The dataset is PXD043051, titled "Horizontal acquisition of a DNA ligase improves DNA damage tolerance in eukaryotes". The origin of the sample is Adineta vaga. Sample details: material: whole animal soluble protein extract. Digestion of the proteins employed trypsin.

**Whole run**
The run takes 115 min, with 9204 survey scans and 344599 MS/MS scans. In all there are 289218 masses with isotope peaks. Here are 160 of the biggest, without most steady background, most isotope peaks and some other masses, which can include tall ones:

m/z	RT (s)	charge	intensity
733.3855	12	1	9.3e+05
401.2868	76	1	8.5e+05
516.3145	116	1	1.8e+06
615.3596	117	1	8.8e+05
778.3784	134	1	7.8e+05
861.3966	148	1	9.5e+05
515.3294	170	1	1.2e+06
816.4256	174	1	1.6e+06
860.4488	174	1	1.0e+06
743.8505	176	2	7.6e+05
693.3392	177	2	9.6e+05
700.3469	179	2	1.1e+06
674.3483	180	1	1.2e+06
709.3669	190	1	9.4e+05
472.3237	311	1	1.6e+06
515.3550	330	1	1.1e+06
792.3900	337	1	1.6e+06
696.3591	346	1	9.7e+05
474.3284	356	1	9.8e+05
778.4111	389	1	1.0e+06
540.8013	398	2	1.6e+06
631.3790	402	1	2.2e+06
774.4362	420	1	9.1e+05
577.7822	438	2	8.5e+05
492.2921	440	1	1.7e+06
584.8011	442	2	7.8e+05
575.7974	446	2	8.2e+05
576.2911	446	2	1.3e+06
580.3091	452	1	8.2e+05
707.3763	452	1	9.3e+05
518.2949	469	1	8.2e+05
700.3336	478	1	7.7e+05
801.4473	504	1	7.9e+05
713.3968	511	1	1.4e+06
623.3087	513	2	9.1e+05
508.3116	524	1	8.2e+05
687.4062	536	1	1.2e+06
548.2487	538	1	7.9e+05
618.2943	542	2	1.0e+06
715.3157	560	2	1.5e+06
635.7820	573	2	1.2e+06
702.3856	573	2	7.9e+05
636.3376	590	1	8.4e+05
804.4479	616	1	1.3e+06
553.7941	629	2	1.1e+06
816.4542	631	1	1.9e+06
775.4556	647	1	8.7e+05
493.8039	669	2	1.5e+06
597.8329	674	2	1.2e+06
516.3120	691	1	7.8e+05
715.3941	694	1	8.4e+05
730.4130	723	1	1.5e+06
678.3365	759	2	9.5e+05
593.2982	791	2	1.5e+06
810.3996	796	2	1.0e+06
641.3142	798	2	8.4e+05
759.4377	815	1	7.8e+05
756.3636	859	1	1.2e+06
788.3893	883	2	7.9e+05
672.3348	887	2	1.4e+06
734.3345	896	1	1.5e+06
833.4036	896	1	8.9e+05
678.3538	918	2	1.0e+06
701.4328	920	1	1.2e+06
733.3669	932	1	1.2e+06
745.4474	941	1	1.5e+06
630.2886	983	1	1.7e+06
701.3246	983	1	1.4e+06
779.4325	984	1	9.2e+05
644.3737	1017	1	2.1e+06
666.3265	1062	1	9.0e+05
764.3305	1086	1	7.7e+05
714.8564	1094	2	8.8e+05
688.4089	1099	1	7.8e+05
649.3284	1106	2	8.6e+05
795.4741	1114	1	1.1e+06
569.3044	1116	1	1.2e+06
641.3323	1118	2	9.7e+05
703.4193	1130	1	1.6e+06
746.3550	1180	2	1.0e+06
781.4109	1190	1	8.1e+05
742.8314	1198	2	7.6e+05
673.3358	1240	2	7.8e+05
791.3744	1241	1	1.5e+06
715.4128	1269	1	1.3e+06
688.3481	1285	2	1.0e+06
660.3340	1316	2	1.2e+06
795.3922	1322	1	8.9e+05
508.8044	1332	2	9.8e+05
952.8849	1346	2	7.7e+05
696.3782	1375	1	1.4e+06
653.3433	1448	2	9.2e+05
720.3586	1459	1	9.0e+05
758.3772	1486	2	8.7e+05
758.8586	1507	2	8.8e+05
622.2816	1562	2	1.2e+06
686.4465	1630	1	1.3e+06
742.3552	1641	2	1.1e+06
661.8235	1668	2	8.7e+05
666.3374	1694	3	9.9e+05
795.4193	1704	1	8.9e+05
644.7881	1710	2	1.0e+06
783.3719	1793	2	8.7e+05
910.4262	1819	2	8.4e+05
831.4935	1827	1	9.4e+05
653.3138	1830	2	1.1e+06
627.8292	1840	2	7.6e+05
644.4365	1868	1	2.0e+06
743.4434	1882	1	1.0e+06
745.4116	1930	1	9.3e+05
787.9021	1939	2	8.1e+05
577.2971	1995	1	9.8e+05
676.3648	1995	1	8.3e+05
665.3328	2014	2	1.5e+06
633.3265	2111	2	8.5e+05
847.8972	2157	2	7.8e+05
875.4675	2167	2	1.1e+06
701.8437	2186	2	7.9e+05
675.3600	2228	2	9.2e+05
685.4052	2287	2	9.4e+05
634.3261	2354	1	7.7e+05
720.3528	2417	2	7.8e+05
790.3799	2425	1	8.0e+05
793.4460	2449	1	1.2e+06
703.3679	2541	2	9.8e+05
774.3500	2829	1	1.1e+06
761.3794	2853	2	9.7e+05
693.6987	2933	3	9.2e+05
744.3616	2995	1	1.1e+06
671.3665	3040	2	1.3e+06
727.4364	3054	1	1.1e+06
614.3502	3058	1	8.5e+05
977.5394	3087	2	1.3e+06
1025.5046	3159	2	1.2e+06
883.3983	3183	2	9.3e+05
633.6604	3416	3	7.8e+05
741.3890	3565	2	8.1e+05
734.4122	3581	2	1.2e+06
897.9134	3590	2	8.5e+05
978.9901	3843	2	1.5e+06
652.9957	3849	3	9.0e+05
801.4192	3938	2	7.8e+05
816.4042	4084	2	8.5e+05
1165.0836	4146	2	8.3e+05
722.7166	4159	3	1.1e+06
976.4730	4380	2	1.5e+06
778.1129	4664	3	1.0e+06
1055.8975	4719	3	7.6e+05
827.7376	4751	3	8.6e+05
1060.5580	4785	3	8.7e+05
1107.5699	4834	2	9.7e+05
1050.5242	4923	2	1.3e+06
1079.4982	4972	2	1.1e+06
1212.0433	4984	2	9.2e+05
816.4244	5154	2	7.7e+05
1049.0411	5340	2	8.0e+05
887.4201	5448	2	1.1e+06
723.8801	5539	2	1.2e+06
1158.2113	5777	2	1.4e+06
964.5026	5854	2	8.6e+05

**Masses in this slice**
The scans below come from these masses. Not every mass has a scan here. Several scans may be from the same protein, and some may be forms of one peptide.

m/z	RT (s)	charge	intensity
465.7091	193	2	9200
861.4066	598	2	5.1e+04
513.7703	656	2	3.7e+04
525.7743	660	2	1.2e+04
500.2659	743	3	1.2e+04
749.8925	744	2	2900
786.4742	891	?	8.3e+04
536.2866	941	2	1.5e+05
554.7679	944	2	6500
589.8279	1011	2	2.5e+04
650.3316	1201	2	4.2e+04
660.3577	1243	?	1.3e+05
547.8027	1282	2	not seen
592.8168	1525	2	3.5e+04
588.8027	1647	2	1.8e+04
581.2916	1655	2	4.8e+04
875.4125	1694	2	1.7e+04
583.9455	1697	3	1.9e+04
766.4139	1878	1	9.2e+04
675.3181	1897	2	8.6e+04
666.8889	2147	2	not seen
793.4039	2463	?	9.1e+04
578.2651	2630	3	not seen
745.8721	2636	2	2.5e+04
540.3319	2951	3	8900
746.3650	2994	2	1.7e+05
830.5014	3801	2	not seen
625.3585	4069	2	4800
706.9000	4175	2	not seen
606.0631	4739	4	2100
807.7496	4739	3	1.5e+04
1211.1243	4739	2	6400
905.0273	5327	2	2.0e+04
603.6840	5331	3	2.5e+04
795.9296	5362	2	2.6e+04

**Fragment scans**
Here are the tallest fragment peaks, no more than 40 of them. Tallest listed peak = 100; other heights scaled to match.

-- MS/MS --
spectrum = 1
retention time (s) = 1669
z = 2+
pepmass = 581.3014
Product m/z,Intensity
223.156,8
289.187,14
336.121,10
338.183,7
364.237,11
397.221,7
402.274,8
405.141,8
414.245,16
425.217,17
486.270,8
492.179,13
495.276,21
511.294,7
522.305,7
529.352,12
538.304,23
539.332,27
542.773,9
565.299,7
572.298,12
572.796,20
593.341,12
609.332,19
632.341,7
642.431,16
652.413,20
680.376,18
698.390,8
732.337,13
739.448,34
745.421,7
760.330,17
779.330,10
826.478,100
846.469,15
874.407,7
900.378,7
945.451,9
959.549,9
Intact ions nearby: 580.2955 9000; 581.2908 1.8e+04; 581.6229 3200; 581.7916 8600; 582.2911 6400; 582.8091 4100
Suggested sequence: DGYSSLHIAAK
Estimated probability: 99%
Other possibilities: none close
Fragment ions:
289.187  y3
336.121  b3
338.183  int(SLH)
364.237  int(LHI)
402.274  y4
405.141  b4-H2O
425.217  int(SSLH)
486.270  y9-H2O²⁺
492.179  b5-H2O
495.276  y9²⁺
522.305  y5-NH3
539.332  y5
572.298  precursor-H2O²⁺
572.796  precursor-NH3²⁺
652.413  y6
732.337  a7
739.448  y7
760.330  b7
826.478  y8

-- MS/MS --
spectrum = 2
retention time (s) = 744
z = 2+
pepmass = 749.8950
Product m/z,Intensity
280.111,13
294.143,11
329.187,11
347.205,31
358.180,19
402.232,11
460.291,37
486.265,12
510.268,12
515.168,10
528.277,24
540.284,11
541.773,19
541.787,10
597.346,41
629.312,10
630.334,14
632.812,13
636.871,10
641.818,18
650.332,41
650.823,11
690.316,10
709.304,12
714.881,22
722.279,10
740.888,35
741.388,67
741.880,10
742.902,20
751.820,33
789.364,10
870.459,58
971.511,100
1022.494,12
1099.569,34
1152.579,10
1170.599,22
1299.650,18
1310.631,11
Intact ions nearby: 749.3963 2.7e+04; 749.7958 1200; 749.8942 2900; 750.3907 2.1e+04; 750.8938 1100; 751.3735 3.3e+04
Suggested sequence: AKEAQTC(+57.02)LHLATR
Estimated probability: 99%
Other possibilities: none close
Fragment ions:
329.187  b3
347.205  y3
460.291  y4
486.265  y8²⁺
510.268  b5-H2O
528.277  b5
541.773  y9-NH3²⁺
597.346  y5
641.818  y11-NH3²⁺
650.332  y11²⁺
740.888  precursor-H2O²⁺
741.388  precursor-NH3²⁺
789.364  b7
870.459  y7
971.511  y8
1099.569  y9
1152.579  b10
1170.599  y10
1299.650  y11

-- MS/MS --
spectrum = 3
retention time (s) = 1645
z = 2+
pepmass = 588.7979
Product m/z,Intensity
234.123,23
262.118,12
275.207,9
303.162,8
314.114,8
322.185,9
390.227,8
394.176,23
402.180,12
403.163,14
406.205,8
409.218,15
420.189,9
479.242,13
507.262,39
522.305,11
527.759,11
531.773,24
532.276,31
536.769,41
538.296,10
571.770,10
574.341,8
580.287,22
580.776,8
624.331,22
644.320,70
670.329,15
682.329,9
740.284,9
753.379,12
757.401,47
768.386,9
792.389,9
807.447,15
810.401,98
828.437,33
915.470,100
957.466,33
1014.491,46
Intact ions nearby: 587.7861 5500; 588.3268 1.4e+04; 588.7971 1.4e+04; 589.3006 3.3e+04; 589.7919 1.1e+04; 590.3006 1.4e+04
Suggested sequence: NFSALHIC(+57.02)SK
Estimated probability: 99%
Other possibilities: none close
Fragment ions:
234.123  a2
262.118  b2
322.185  int(ALH)
394.176  y3
402.180  b4-H2O
403.163  b4-NH3
406.205  y7-NH3²⁺
409.218  int(SALH)
420.189  b4
507.262  y4
531.773  y9²⁺
532.276  y9²⁺ iso1
644.320  y5
670.329  b6
757.401  y6
828.437  y7
915.470  y8

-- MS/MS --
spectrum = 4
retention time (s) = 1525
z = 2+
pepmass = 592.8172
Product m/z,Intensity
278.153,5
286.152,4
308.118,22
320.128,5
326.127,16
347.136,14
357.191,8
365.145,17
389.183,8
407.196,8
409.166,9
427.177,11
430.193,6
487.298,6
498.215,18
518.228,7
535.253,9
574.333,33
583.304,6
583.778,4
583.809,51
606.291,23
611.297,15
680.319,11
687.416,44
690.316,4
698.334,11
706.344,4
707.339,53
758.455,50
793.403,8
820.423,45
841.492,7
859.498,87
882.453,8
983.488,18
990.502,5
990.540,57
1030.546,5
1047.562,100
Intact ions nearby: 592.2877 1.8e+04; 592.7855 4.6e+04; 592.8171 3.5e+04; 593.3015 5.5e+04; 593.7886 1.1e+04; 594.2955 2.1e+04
Suggested sequence: HGMTALSIAQR
Estimated probability: 99%
Other possibilities: none close
Fragment ions:
286.152  y2-NH3
308.118  b3-H2O
326.127  b3
357.191  y3-NH3
409.166  b4-H2O
427.177  b4
487.298  y4
498.215  b5
574.333  y5
583.304  a6
583.809  precursor-H2O²⁺
611.297  b6
680.319  b7-H2O
687.416  y6
698.334  b7
758.455  y7
793.403  b8-H2O
841.492  y8-H2O
859.498  y8
882.453  b9
990.540  y9
1030.546  y10-NH3
1047.562  y10

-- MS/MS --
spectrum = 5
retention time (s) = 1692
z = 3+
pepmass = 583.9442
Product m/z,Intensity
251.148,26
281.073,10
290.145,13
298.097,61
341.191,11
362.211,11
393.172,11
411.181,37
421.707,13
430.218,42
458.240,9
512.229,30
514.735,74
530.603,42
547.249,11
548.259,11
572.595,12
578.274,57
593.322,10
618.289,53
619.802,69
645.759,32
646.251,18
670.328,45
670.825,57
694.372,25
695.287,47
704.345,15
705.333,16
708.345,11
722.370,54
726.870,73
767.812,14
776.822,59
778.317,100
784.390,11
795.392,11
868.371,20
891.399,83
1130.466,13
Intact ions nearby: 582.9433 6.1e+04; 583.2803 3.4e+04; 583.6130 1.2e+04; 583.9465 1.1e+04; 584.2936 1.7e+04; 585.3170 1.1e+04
Suggested sequence: C(+57.02)HLTPLHLC(+57.02)AQEDR
Estimated probability: 99%
Other possibilities: none close
Fragment ions:
290.145  y2
298.097  b2
393.172  b3-H2O
411.181  b3
430.218  b7²⁺
512.229  b4
514.735  y8²⁺
530.603  y13³⁺
547.249  y4
578.274  precursor-NH3³⁺
618.289  y5
619.802  y10²⁺
670.328  y11²⁺
670.825  y11²⁺ iso1
694.372  a6
704.345  b6-H2O
722.370  b6
726.870  y12²⁺
778.317  y6
795.392  y13²⁺
891.399  y7

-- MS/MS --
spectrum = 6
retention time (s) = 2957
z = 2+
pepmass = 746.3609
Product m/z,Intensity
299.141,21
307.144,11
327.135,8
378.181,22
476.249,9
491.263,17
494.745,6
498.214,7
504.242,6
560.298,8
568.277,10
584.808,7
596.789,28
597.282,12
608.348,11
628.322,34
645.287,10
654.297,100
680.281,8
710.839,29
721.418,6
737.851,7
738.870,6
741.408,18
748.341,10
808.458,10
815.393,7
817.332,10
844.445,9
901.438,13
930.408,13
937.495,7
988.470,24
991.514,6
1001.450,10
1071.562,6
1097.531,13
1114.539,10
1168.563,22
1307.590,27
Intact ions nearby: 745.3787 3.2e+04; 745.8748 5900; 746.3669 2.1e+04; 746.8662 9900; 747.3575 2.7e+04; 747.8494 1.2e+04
Suggested sequence: ALN(+0.98)GFSC(+57.02)LHIAC(+57.02)K
Estimated probability: 98%
Other possibilities: none close
Fragment ions:
307.144  y2
378.181  y3
476.249  a5
491.263  y4
494.745  y8²⁺
498.214  int(SC(+57.02)LH)
504.242  b5
568.277  y9²⁺
596.789  y10²⁺
628.322  y5
645.287  y11-H2O²⁺
654.297  y11²⁺
710.839  y12²⁺
737.851  precursor-NH3²⁺
741.408  y6
901.438  y7
988.470  y8
1001.450  b9
1114.539  b10
1168.563  b11-NH3
1307.590  y11

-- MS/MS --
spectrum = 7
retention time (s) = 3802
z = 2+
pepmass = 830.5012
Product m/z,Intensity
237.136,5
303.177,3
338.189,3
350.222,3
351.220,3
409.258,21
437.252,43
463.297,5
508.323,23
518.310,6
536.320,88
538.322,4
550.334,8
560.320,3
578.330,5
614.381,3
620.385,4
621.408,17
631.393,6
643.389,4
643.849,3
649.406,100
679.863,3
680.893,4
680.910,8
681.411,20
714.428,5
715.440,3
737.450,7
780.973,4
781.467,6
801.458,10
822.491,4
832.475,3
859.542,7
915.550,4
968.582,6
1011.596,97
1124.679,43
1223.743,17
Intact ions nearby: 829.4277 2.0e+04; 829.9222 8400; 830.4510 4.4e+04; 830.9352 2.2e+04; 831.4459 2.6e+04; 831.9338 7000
Suggested sequence: VSLHVLPISAQLVQR
Estimated probability: 99%
Other possibilities: none close
Fragment ions:
237.136  int(HV)
303.177  y2
350.222  int(LHV)
409.258  a4
437.252  b4
508.323  a5
518.310  b5-H2O
536.320  b5
621.408  a6
631.393  b6-H2O
643.389  y5
649.406  b6
680.910  y12²⁺
714.428  y6
737.450  y13²⁺
780.973  y14²⁺
801.458  y7
859.542  b8
1011.596  y9
1124.679  y10
1223.743  y11

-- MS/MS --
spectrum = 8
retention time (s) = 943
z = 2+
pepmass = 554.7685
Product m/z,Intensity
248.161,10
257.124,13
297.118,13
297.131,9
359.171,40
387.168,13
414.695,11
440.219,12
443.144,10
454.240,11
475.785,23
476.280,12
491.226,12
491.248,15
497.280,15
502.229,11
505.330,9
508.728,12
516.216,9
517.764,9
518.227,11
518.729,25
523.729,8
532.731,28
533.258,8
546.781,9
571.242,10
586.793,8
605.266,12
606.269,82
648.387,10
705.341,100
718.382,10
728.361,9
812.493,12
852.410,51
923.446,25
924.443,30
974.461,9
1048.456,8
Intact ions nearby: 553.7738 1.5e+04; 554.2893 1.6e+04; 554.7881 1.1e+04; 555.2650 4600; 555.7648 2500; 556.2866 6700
Suggested sequence: ANAFVDNETK
Estimated probability: 99%
Other possibilities: none close
Fragment ions:
248.161  y2
257.124  b3
387.168  b4-NH3
491.248  y4
606.269  y5
705.341  y6
852.410  y7
923.446  y8

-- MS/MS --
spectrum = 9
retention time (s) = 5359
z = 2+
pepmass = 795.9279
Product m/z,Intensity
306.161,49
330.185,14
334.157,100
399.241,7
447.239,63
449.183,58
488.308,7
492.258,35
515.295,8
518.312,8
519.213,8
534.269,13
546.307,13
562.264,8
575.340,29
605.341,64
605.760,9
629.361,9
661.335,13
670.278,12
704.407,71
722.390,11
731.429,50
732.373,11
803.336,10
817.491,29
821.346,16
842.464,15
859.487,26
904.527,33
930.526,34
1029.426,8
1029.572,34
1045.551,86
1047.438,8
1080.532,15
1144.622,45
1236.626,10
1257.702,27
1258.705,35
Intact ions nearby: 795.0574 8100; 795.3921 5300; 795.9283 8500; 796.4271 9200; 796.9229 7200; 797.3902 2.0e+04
Suggested sequence: not identified

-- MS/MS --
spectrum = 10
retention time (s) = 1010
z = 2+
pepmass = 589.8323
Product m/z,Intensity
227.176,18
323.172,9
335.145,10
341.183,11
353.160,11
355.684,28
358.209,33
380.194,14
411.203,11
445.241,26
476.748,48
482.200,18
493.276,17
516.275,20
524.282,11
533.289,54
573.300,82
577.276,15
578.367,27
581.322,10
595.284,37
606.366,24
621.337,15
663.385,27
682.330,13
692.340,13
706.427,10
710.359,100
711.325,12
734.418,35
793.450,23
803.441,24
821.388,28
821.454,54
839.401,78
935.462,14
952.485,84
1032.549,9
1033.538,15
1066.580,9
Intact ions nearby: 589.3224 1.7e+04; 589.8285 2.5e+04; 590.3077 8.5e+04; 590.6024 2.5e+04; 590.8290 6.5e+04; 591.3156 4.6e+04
Suggested sequence: LLLEHGASPNK
Estimated probability: 99%
Other possibilities: none close
Fragment ions:
227.176  b2
341.183  y3-NH3
353.160  int(HGAS)
355.684  y7²⁺
358.209  y3
380.194  int(LEH)
411.203  y8-H2O²⁺
445.241  y4
476.748  y9²⁺
493.276  int(LLEH)
516.275  y5
524.282  y10-H2O²⁺
533.289  y10²⁺
573.300  y6
578.367  a5
581.322  precursor-NH3²⁺
606.366  b5
663.385  b6
706.427  a7
710.359  y7
734.418  b7
803.441  b8-H2O
821.388  y8-H2O
821.454  b8
839.401  y8
935.462  y9-NH3
952.485  y9
1032.549  b10

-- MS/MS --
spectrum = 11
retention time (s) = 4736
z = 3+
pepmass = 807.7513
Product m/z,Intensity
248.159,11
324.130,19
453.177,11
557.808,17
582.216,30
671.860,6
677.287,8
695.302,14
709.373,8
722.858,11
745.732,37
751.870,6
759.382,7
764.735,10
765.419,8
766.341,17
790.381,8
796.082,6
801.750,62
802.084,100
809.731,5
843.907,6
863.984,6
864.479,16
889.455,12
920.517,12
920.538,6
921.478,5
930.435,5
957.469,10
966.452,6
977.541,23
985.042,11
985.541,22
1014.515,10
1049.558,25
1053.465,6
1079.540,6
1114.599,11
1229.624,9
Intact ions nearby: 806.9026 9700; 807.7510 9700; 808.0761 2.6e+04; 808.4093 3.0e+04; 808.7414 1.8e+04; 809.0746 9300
Suggested sequence: EGHEEIASLLIDHGANLNLFTK
Estimated probability: 99%
Other possibilities: none close
Fragment ions:
248.159  y2
324.130  b3
453.177  b4
557.808  y10²⁺
582.216  b5
671.860  y12²⁺
677.287  b6-H2O
695.302  b6
722.858  b13²⁺
745.732  y20³⁺
764.735  y21³⁺
766.341  b7
801.750  precursor-H2O³⁺
802.084  precursor-NH3³⁺
843.907  b16²⁺
863.984  y16²⁺
920.517  y8
957.469  b18²⁺
966.452  b9
977.541  y9
985.042  y18²⁺
985.541  y18²⁺ iso1
1049.558  y19²⁺
1079.540  b10
1114.599  y10
1229.624  y11

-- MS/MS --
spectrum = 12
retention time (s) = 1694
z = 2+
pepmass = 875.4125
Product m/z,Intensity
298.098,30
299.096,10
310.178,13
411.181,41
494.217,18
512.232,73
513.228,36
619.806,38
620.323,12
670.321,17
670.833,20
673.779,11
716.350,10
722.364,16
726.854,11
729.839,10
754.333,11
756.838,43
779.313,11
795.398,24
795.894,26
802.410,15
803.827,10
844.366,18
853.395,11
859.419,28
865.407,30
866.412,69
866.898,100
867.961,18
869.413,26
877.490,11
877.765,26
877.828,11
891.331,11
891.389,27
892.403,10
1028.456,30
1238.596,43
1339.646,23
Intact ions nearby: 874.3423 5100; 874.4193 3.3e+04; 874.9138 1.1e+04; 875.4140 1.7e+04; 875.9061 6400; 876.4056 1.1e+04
Same neutral mass as scan 5, in a different charge state and at about the same time. Shared peaks include that scan's b3, b4, b6, y7, y10²⁺, y11²⁺, y12²⁺ and y13²⁺.
Suggested sequence: C(+57.02)HLTPLHLC(+57.02)AQEDR
Estimated probability: 90%
Other possibilities: none close
Fragment ions:
298.098  b2
411.181  b3
494.217  b4-H2O
512.232  b4
619.806  y10²⁺
670.321  y11²⁺
722.364  b6
726.854  y12²⁺
795.398  y13²⁺
795.894  y13²⁺ iso1
859.419  b7
866.412  precursor-H2O²⁺
866.898  precursor-NH3²⁺
891.389  y7
1028.456  y8
1238.596  y10
1339.646  y11

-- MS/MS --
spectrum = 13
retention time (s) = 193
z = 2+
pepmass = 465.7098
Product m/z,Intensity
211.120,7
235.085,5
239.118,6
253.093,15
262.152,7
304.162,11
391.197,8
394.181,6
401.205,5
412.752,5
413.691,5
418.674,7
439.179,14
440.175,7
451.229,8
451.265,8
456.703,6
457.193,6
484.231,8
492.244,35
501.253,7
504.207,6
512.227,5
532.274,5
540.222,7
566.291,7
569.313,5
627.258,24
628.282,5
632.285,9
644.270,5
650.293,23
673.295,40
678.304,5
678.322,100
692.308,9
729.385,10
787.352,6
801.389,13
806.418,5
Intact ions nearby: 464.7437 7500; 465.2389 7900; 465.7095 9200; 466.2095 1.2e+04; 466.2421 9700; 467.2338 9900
Suggested sequence: DHWTESR
Estimated probability: 95%
Other possibilities: none close
Fragment ions:
235.085  b2-H2O
253.093  b2
262.152  y2
391.197  y3
439.179  b3
456.703  precursor-H2O²⁺
457.193  precursor-NH3²⁺
492.244  y4
512.227  a4
540.222  b4
678.322  y5

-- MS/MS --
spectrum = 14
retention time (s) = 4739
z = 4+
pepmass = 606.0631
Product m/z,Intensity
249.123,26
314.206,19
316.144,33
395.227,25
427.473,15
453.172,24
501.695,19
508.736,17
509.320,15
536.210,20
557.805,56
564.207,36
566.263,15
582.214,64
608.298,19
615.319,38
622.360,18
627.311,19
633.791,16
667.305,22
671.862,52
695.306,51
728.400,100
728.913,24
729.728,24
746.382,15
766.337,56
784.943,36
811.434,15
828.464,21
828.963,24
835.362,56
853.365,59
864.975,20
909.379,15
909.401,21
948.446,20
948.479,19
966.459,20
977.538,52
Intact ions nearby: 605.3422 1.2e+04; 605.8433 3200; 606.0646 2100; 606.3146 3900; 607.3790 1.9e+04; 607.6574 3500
Same neutral mass as scan 11, in a different charge state and at about the same time. Recurring here: that scan's b4, b5, b6, b7, b9, y9, y10²⁺ and y12²⁺.
Suggested sequence: EGHEEIASLLIDHGANLNLFTK
Estimated probability: 99%
Other possibilities: none close
Fragment ions:
249.123  int(FT)
314.206  int(SLL)
395.227  y3
453.172  b4
557.805  y10²⁺
564.207  b5-H2O
582.214  b5
615.319  y11²⁺
622.360  y5
667.305  a6
671.862  y12²⁺
695.306  b6
728.400  y13²⁺
766.337  b7
784.943  y14²⁺
828.464  y15²⁺
828.963  y15²⁺ iso1
835.362  b8-H2O
853.365  b8
948.446  b9-H2O
948.479  b18-H2O²⁺
966.459  b9
977.538  y9

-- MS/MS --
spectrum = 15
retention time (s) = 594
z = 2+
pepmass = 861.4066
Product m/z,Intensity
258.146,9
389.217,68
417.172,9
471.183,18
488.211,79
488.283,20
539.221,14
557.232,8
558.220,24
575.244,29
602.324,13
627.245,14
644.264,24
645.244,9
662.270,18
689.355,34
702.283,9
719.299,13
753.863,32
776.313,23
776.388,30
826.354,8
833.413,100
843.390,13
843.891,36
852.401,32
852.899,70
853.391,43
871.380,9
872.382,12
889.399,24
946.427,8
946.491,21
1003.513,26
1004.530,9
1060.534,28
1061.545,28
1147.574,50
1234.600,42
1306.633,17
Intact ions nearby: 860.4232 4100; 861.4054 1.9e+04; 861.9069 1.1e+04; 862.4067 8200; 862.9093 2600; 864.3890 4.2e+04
Suggested sequence: MLGDASSNVHMQYLR
Estimated probability: 70%
Other possibilities: none close
Fragment ions:
417.172  b4
488.211  b5
557.232  b6-H2O
575.244  b6
644.264  b7-H2O
662.270  b7
776.313  b8
852.401  precursor-H2O²⁺
852.899  precursor-NH3²⁺
946.491  y7
1060.534  y8
1061.545  y8 iso1
1147.574  y9
1234.600  y10

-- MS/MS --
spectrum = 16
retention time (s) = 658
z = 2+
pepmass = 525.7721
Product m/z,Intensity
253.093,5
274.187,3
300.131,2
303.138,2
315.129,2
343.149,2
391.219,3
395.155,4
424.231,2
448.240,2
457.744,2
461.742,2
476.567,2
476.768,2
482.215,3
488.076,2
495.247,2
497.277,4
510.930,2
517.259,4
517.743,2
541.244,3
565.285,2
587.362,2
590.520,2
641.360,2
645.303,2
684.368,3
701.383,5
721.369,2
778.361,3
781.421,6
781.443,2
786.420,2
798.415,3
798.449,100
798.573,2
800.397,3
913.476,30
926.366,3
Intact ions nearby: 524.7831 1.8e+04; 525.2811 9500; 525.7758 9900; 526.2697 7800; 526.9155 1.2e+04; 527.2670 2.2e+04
Suggested sequence: HDPNEALVR
Estimated probability: 99%
Other possibilities: none close
Fragment ions:
253.093  b2
274.187  y2
315.129  int(NEA)
391.219  y7-NH3²⁺
448.240  y8-H2O²⁺
517.259  precursor-NH3²⁺
684.368  y6-NH3
701.383  y6
781.421  y7-NH3
798.449  y7
913.476  y8

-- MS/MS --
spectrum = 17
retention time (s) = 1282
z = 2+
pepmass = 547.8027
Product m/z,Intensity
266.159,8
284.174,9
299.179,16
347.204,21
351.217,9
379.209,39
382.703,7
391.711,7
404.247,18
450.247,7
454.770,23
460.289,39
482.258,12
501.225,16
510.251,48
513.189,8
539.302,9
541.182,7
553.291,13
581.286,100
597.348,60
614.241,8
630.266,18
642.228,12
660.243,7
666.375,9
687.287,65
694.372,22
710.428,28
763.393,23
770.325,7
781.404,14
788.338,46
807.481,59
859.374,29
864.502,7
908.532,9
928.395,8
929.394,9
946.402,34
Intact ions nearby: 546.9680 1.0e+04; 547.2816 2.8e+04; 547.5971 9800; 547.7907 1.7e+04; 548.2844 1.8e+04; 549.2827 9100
Suggested sequence: GETPLHLATR
Estimated probability: 99%
Other possibilities: none close
Fragment ions:
299.179  y5²⁺
347.204  y3
404.247  y7²⁺
454.770  y8²⁺
460.289  y4
597.348  y5
710.428  y6
807.481  y7
908.532  y8
Looks chimeric with: HAGLMAISATGEGC(+57.02)HK, 3+, precursor 547.26. Ions: y2 284.174, b4 379.209, y4 501.225, b5 510.251, b6 581.286, y5 630.266, y6 687.287, b7 694.372, b8 781.404, y7 788.338, y8 859.374, y9 946.402

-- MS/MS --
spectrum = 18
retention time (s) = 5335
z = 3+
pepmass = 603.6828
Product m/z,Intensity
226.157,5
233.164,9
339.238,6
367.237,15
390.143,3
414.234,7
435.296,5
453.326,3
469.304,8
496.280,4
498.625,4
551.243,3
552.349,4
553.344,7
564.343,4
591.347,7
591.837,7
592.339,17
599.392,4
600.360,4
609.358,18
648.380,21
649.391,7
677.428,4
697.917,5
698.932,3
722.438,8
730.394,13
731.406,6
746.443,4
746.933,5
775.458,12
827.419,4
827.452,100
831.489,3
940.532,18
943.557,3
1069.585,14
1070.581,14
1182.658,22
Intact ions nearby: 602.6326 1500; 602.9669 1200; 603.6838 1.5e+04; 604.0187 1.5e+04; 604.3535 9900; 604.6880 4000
Suggested sequence: FLGPVILEIPHFASLR
Estimated probability: 99%
Other possibilities: none close
Fragment ions:
233.164  a2
367.237  int(LGPV)
414.234  y7²⁺
469.304  int(ILEI)
591.837  y10²⁺
648.380  y11²⁺
697.917  y12²⁺
730.394  y6
746.443  y13²⁺
827.452  y7
831.489  y15²⁺
940.532  y8
1069.585  y9
1070.581  y9 iso1
1182.658  y10

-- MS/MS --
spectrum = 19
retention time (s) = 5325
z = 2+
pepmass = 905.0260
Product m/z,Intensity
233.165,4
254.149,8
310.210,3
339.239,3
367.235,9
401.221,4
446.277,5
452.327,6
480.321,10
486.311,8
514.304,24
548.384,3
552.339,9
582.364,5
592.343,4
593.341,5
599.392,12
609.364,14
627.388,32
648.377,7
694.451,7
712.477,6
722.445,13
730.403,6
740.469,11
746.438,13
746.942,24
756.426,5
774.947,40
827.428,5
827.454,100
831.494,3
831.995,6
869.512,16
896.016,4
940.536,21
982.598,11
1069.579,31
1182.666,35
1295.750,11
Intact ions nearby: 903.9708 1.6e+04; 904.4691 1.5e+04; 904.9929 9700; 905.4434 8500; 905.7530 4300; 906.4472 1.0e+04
The same neutral mass as scan 18, in a different charge state and at about the same time. Shared peaks include that scan's y6, y7, y8, y9, y10, y11²⁺, y13²⁺ and y15²⁺.
Suggested sequence: FLGPVILEIPHFASLR
Estimated probability: 99%
Other possibilities: none close
Fragment ions:
233.165  a2
254.149  int(GPV)
310.210  int(PVI)
367.235  int(LGPV)
446.277  y4
486.311  a5
514.304  b5
552.339  int(PVILE)
593.341  y5
599.392  a6
627.388  b6
648.377  y11²⁺
712.477  a7
730.403  y6
740.469  b7
746.438  y13²⁺
774.947  y14²⁺
827.454  y7
831.494  y15²⁺
831.995  y15²⁺ iso1
869.512  b8
896.016  precursor-H2O²⁺
940.536  y8
982.598  b9
1069.579  y9
1182.666  y10
1295.750  y11

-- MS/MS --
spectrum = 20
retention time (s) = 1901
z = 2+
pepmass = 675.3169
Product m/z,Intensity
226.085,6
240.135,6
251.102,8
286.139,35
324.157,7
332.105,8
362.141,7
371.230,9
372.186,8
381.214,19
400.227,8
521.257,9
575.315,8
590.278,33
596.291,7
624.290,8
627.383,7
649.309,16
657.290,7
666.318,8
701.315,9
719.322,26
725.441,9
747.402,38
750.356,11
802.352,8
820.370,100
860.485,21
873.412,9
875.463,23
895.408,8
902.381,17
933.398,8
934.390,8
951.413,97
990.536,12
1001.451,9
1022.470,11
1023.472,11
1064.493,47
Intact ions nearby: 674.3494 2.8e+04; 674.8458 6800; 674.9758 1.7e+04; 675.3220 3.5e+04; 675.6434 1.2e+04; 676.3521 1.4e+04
Suggested sequence: EGVLMTEAEENK
Estimated probability: 90%
Other possibilities: none close
Fragment ions:
286.139  b3
362.141  int(MTE)
372.186  y3-H2O
381.214  b4-H2O
590.278  y5
666.318  precursor-H2O²⁺
701.315  y6-H2O
719.322  y6
802.352  y7-H2O
820.370  y7
933.398  y8-H2O
934.390  y8-NH3
951.413  y8
1064.493  y9
Looks chimeric with: DYPNHQFVAGGSTQNTMR, 3+, precursor 674.97. Ions: y5 649.309, y6 750.356, b7 902.381, b8 1001.451, y10 1022.470

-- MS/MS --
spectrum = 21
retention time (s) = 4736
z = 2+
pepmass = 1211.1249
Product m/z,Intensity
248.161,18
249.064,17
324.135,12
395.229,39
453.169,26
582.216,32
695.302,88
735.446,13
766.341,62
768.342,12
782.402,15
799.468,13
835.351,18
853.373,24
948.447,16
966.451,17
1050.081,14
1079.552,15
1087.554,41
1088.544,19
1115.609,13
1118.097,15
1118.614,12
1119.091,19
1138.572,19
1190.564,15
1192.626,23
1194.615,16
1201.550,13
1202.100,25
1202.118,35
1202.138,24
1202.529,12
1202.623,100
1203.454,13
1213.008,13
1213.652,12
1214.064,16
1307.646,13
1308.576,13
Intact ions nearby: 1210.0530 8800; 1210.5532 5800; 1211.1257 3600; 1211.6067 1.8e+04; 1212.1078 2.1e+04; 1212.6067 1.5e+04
Same neutral mass as scan 11, at another charge and at about the same time. The peaks in common include scan 11's b3, b4, b5, b6, b7, b9, b10 and y2.
Suggested sequence: EGHEEIASLLIDHGANLNLFTK
Estimated probability: 95%
Other possibilities: none close
Fragment ions:
248.161  y2
324.135  b3
395.229  y3
453.169  b4
582.216  b5
695.302  b6
735.446  y6
766.341  b7
835.351  b8-H2O
853.373  b8
948.447  b9-H2O
966.451  b9
1079.552  b10
1087.554  b20²⁺
1118.097  y20²⁺
1192.626  b11
1202.118  precursor-H2O²⁺
1202.623  precursor-NH3²⁺
1307.646  b12

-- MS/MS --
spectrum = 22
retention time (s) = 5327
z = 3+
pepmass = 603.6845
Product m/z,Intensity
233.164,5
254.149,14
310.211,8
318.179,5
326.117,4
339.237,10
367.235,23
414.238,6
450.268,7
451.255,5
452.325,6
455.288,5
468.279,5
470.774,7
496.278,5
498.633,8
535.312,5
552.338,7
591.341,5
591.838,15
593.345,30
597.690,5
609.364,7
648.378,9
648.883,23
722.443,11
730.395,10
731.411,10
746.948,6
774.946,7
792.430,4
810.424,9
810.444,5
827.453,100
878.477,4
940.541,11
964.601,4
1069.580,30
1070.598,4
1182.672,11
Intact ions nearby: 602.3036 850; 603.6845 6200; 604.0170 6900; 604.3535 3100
Same precursor as scan 18 and at about the same time. Shared peaks include that scan's y6, y7, y8, y9, y10, y10²⁺ and y11²⁺.
Suggested sequence: FLGPVILEIPHFASLR
Estimated probability: 99%
Other possibilities: none close
Fragment ions:
233.164  a2
254.149  int(GPV)
310.211  int(PVI)
318.179  b3
367.235  int(LGPV)
455.288  int(VILE)
470.774  y8²⁺
552.338  int(PVILE)
591.838  y10²⁺
593.345  y5
597.690  precursor-H2O³⁺
609.364  b6-H2O
648.378  y11²⁺
730.395  y6
774.946  y14²⁺
810.424  y7-NH3
827.453  y7
940.541  y8
964.601  b9-H2O
1069.580  y9
1182.672  y10

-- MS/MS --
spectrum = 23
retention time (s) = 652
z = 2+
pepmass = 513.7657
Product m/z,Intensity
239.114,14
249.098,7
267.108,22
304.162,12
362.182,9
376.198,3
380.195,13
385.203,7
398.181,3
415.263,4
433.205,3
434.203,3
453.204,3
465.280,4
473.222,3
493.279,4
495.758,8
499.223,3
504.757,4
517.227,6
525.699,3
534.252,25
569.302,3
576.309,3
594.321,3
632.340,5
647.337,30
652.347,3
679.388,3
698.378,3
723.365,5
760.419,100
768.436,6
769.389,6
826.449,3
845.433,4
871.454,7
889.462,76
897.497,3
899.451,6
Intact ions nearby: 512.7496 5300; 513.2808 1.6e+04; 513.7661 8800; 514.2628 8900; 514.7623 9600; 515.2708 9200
Suggested sequence: HELITEER
Estimated probability: 99%
Other possibilities: none close
Fragment ions:
239.114  a2
249.098  b2-H2O
267.108  b2
304.162  y2
362.182  b6²⁺
380.195  b3
433.205  y3
465.280  a4
473.222  int(ITEE)
493.279  b4
504.757  precursor-H2O²⁺
517.227  y4-NH3
534.252  y4
576.309  b5-H2O
594.321  b5
647.337  y5
723.365  b6
760.419  y6
871.454  y7-H2O
889.462  y7

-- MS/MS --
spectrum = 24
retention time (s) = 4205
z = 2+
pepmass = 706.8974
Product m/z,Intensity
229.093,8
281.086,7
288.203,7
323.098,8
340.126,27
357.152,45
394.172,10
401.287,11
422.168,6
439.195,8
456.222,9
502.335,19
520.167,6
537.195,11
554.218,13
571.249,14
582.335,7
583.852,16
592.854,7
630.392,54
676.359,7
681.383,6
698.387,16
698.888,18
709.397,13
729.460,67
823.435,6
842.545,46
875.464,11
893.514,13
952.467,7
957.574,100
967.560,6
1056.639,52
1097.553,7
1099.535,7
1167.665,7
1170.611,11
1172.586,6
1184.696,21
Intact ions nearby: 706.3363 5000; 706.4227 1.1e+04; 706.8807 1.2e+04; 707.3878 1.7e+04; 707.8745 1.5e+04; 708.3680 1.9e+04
Suggested sequence: NNQVDIVQTLLR
Estimated probability: 99%
Other possibilities: none close
Fragment ions:
229.093  b2
288.203  y2
340.126  b3-NH3
357.152  b3
401.287  y3
439.195  b4-NH3
456.222  b4
502.335  y4
554.218  b5-NH3
571.249  b5
583.852  y10-H2O²⁺
592.854  y10²⁺
630.392  y5
698.387  precursor-NH3²⁺
698.888  precursor-NH3²⁺ iso1
729.460  y6
842.545  y7
957.574  y8
1056.639  y9
1167.665  y10-NH3
1184.696  y10

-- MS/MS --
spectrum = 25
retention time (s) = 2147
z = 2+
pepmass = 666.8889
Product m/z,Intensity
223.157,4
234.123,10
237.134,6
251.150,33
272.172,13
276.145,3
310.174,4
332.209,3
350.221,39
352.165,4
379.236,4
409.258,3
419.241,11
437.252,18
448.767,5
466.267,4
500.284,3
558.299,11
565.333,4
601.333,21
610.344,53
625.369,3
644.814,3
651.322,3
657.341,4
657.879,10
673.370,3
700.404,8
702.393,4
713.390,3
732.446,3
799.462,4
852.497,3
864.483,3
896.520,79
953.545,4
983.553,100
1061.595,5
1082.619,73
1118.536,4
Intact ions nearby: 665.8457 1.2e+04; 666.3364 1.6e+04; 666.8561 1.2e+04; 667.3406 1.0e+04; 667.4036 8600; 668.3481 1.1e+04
Suggested sequence: IHVSPVVTVEPR
Estimated probability: 99%
Other possibilities: none close
Fragment ions:
223.157  a2
237.134  int(HV)
251.150  b2
272.172  y2
332.209  b3-H2O
350.221  b3
409.258  a4
419.241  b4-H2O
437.252  b4
448.767  y8²⁺
500.284  y4
601.333  y5
610.344  y11²⁺
657.879  precursor-H2O²⁺
700.404  y6
732.446  b7
799.462  y7
896.520  y8
983.553  y9
1061.595  b10
1082.619  y10

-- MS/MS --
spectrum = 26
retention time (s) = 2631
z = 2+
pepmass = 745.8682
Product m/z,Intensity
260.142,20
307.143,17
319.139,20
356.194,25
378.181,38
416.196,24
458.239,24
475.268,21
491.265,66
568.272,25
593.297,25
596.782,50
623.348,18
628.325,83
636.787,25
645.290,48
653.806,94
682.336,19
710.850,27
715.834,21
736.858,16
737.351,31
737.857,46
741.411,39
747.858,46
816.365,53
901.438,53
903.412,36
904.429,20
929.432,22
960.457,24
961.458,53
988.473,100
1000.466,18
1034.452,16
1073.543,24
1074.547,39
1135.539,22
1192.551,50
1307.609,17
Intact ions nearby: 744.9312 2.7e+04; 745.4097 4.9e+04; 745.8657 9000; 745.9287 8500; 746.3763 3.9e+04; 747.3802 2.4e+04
Against scan 6, the neutral mass is about 0.99 Da lighter. The peaks in common include scan 6's y3, y4, y5, y6, y7, y8, y9²⁺ and y10²⁺. Moved by the same mass, divided by the ion's charge: that scan's b9 to 1000.466, y11²⁺ to 653.806.
Suggested sequence: ALNGFSC(+57.02)LHIAC(+57.02)K
Estimated probability: 99%
Other possibilities: none close
Fragment ions:
307.143  y2
319.139  int(NGF)
356.194  b4
378.181  y3
491.265  y4
568.272  y9²⁺
596.782  y10²⁺
628.325  y5
645.290  y11-NH3²⁺
653.806  y11²⁺
736.858  precursor-H2O²⁺
737.351  precursor-NH3²⁺
737.857  precursor-NH3²⁺ iso1
741.411  y6
901.438  y7
988.473  y8
1000.466  b9
1135.539  y9
1192.551  y10

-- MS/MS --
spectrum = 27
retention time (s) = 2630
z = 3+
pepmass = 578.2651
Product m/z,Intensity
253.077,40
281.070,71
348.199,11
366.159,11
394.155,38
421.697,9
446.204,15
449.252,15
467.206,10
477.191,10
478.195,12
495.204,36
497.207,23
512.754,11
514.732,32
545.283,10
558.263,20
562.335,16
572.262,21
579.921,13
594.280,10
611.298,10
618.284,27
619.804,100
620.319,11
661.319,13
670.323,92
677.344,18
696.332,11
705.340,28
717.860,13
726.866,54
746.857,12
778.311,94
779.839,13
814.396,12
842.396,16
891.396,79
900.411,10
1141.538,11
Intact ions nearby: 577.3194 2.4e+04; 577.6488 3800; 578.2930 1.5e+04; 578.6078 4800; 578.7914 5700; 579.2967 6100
Relative to scan 12, the neutral mass is about 17.04 Da lighter. Recurring here: that scan's y7, y10²⁺, y11²⁺ and y12²⁺. Shifted by that mass: scan 12's b4 to 495.204, b6 to 705.340, b7 to 842.396.
Suggested sequence: C(+39.99)HLTPLHLC(+57.02)AQEDR
Estimated probability: 75%
Other possibilities: none close
Fragment ions:
253.077  a2
281.070  b2
366.159  a3
394.155  b3
421.697  b7²⁺
446.204  y7²⁺
449.252  int(HLTP)
467.206  a4
477.191  b4-H2O
495.204  b4
514.732  y8²⁺
558.263  b9²⁺
572.262  precursor-H2O³⁺
611.298  y10-NH3²⁺
618.284  y5
619.804  y10²⁺
661.319  y11-H2O²⁺
670.323  y11²⁺
677.344  a6
705.340  b6
717.860  y12-H2O²⁺
726.866  y12²⁺
778.311  y6
779.839  b13²⁺
814.396  a7
842.396  b7
891.396  y7
1141.538  y9

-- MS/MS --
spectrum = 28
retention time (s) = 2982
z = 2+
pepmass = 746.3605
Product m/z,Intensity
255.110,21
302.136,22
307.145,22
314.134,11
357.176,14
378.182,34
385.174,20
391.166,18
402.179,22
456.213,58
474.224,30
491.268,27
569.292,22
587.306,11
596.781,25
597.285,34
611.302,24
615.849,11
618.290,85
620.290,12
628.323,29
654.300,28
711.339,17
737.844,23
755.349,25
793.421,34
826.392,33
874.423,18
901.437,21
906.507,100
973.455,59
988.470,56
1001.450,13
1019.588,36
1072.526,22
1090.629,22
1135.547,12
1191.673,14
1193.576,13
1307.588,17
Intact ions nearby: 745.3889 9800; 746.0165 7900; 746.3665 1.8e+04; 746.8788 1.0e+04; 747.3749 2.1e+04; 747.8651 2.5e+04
The same precursor as scan 6 and at about the same time. Shared peaks include that scan's y3, y4, y5, y7, y8, y10²⁺, y11 and y11²⁺.
Suggested sequence: ALN(+0.98)GFSC(+57.02)LHIAC(+57.02)K
Estimated probability: 98%
Other possibilities: none close
Fragment ions:
307.145  y2
357.176  b4
378.182  y3
491.268  y4
596.781  y10²⁺
597.285  y10²⁺ iso1
611.302  y5-NH3
628.323  y5
654.300  y11²⁺
737.844  precursor-NH3²⁺
901.437  y7
973.455  a9
988.470  y8
1001.450  b9
1135.547  y9
1307.588  y11

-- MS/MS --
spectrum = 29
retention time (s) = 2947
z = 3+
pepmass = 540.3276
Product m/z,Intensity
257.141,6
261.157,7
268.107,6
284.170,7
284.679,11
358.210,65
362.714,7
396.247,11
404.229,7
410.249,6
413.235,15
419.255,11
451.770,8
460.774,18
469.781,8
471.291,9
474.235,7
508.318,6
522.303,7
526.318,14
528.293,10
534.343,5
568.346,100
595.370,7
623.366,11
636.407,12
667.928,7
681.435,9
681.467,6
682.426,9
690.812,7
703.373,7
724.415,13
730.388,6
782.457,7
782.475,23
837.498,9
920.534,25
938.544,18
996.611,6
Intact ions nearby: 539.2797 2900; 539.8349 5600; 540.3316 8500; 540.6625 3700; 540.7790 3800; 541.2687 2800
Suggested sequence: FHKPITITIPLPNK
Estimated probability: 99%
Other possibilities: none close
Fragment ions:
257.141  a2
261.157  y2
284.679  y5²⁺
358.210  y3
362.714  b6²⁺
410.249  b7-H2O²⁺
413.235  b3
419.255  b7²⁺
460.774  b8-H2O²⁺
469.781  b8²⁺
471.291  y4
526.318  b9²⁺
568.346  y5
595.370  y11-NH3²⁺
623.366  b5
667.928  y12²⁺
681.435  y6
724.415  b6
782.475  y7
837.498  b7
920.534  b8-H2O
938.544  b8
996.611  y9

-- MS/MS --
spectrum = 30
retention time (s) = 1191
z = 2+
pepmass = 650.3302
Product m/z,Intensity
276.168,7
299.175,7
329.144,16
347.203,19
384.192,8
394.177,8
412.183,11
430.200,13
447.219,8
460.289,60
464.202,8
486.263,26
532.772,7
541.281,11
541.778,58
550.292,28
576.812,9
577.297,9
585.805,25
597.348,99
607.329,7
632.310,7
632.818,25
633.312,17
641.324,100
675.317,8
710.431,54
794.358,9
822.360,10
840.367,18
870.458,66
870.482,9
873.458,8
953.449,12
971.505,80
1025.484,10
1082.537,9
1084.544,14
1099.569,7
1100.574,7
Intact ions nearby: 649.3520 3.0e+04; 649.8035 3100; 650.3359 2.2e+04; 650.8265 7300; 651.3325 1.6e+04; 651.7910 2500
Compared with scan 2, the neutral mass is about 199.13 Da lighter. The peaks in common include that scan's y3, y4, y5, y7, y8, y8²⁺ and y9. Moved by the same mass: that scan's b5 to 329.144 (b3 here), b10 to 953.449 (b8 here).
Suggested sequence: EAQTC(+57.02)LHLATR
Estimated probability: 99%
Other possibilities: none close
Fragment ions:
276.168  y2
299.175  y5²⁺
329.144  b3
347.203  y3
412.183  b4-H2O
430.200  b4
460.289  y4
486.263  y8²⁺
541.281  y9-H2O²⁺
541.778  y9-NH3²⁺
550.292  y9²⁺
577.297  y10-NH3²⁺
585.805  y10²⁺
597.348  y5
641.324  precursor-H2O²⁺
710.431  y6
822.360  b7-H2O
840.367  b7
870.458  y7
953.449  b8
971.505  y8
1082.537  y9-NH3
1099.569  y9
1100.574  y9 iso1

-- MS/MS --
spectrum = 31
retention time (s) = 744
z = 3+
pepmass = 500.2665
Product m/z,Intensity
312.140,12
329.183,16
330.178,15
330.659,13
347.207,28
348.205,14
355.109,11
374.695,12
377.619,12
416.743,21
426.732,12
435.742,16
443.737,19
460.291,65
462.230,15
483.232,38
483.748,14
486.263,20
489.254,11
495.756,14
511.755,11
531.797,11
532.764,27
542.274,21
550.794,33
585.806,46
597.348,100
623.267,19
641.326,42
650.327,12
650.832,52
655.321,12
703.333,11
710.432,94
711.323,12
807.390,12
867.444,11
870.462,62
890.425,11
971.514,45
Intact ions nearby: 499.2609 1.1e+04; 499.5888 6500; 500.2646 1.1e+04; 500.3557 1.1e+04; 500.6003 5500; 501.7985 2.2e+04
The same neutral mass as scan 2, in a different charge state and at about the same time. Recurring here: scan 2's b3, y3, y4, y5, y7, y8, y8²⁺ and y11²⁺.
Suggested sequence: AKEAQTC(+57.02)LHLATR
Estimated probability: 99%
Other possibilities: none close
Fragment ions:
329.183  b3
330.178  y3-NH3
347.207  y3
426.732  y7-H2O²⁺
435.742  y7²⁺
460.291  y4
486.263  y8²⁺
585.806  y10²⁺
597.348  y5
641.326  y11-H2O²⁺
650.327  y11²⁺
710.432  y6
870.462  y7
971.514  y8

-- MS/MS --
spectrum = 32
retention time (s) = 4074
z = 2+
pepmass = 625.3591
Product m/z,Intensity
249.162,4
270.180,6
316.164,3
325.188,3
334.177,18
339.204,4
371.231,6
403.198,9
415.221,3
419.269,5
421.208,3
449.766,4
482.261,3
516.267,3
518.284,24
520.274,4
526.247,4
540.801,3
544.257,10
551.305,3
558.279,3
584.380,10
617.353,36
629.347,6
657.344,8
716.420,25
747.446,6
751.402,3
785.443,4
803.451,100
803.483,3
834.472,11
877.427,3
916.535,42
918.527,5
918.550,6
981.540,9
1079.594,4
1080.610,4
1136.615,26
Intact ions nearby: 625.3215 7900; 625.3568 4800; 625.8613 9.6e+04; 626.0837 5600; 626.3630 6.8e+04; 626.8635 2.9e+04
Suggested sequence: LGYISVVEELK
Estimated probability: 99%
Other possibilities: none close
Fragment ions:
316.164  b3-H2O
334.177  b3
371.231  y3-H2O
415.221  int(SVVE)
421.208  int(GYIS)
449.766  y8-H2O²⁺
518.284  y4
617.353  y5
716.420  y6
785.443  y7-H2O
803.451  y7
916.535  y8
1079.594  y9
1136.615  y10
Looks chimeric with: GLVFSYPVQIK, 2+, precursor 625.86. Ions: b3 270.180, y5 584.380, y7 834.472, y8 981.540, y9 1080.610

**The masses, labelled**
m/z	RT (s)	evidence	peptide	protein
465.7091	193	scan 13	DHWTESR	Ankyrin (A0A814REP4)
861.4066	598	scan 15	MLGDASSNVHMQYLR (uncertain)	Ankyrin (A0A814REP4), if the peptide is right
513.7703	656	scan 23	HELITEER	Ankyrin (A0A814REP4)
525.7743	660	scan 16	HDPNEALVR	Ankyrin (A0A814REP4)
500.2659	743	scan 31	AKEAQTC(+57.02)LHLATR	Ankyrin (A0A814REP4)
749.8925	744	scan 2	AKEAQTC(+57.02)LHLATR	Ankyrin (A0A814REP4)
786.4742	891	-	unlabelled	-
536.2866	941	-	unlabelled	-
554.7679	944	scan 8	ANAFVDNETK	Ankyrin (A0A814REP4)
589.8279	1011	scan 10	LLLEHGASPNK	Ankyrin (A0A814REP4)
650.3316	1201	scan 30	EAQTC(+57.02)LHLATR	Ankyrin (A0A814REP4)
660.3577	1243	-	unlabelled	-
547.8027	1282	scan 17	GETPLHLATR	Ankyrin (A0A814REP4)
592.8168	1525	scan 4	HGMTALSIAQR	Ankyrin (A0A814REP4)
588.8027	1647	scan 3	NFSALHIC(+57.02)SK	Ankyrin (A0A814REP4)
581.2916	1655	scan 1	DGYSSLHIAAK	Ankyrin (A0A814REP4)
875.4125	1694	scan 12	C(+57.02)HLTPLHLC(+57.02)AQEDR	Ankyrin (A0A814REP4)
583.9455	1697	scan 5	C(+57.02)HLTPLHLC(+57.02)AQEDR	Ankyrin (A0A814REP4)
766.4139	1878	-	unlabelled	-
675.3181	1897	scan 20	EGVLMTEAEENK	Ankyrin (A0A814REP4)
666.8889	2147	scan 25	IHVSPVVTVEPR	Ankyrin (A0A814REP4)
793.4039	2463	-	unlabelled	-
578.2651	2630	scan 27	C(+39.99)HLTPLHLC(+57.02)AQEDR (uncertain)	Ankyrin (A0A814REP4), if the peptide is right
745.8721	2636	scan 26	ALNGFSC(+57.02)LHIAC(+57.02)K	Ankyrin (A0A814REP4)
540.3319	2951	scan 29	FHKPITITIPLPNK	Ankyrin (A0A814REP4)
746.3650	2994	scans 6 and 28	ALN(+0.98)GFSC(+57.02)LHIAC(+57.02)K	Ankyrin (A0A814REP4)
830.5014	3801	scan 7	VSLHVLPISAQLVQR	Ankyrin (A0A814REP4)
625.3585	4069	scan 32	LGYISVVEELK	Ankyrin (A0A814REP4)
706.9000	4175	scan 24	NNQVDIVQTLLR	Ankyrin (A0A814REP4)
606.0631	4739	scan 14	EGHEEIASLLIDHGANLNLFTK	Ankyrin (A0A814REP4)
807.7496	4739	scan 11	EGHEEIASLLIDHGANLNLFTK	Ankyrin (A0A814REP4)
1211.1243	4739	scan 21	EGHEEIASLLIDHGANLNLFTK	Ankyrin (A0A814REP4)
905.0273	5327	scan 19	FLGPVILEIPHFASLR	Ankyrin (A0A814REP4)
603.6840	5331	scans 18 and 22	FLGPVILEIPHFASLR	Ankyrin (A0A814REP4)
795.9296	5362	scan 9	unlabelled	-

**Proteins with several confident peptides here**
- Scans 1, 2, 3, 4, 5, 6, 7, 8, 10, 11, 12, 13, 14, 16, 17, 18, 19, 20, 21, 22, 23, 24, 25, 26, 28, 29, 30, 31 and 32: 21 peptides of Ankyrin (EDS130_LOCUS21676, A0A814REP4, Adineta ricciae). These scans cover residues 334-346, 403-424, 433-445, 458-500, 502-511, 633-646, 718-728, 732-753, 764-771, 843-854, 874-880, 990-1005, 1113-1127, 1133-1144, 1148-1161 and 1264-1272 of its 2237 residues. Scans 15 and 27 may belong here too.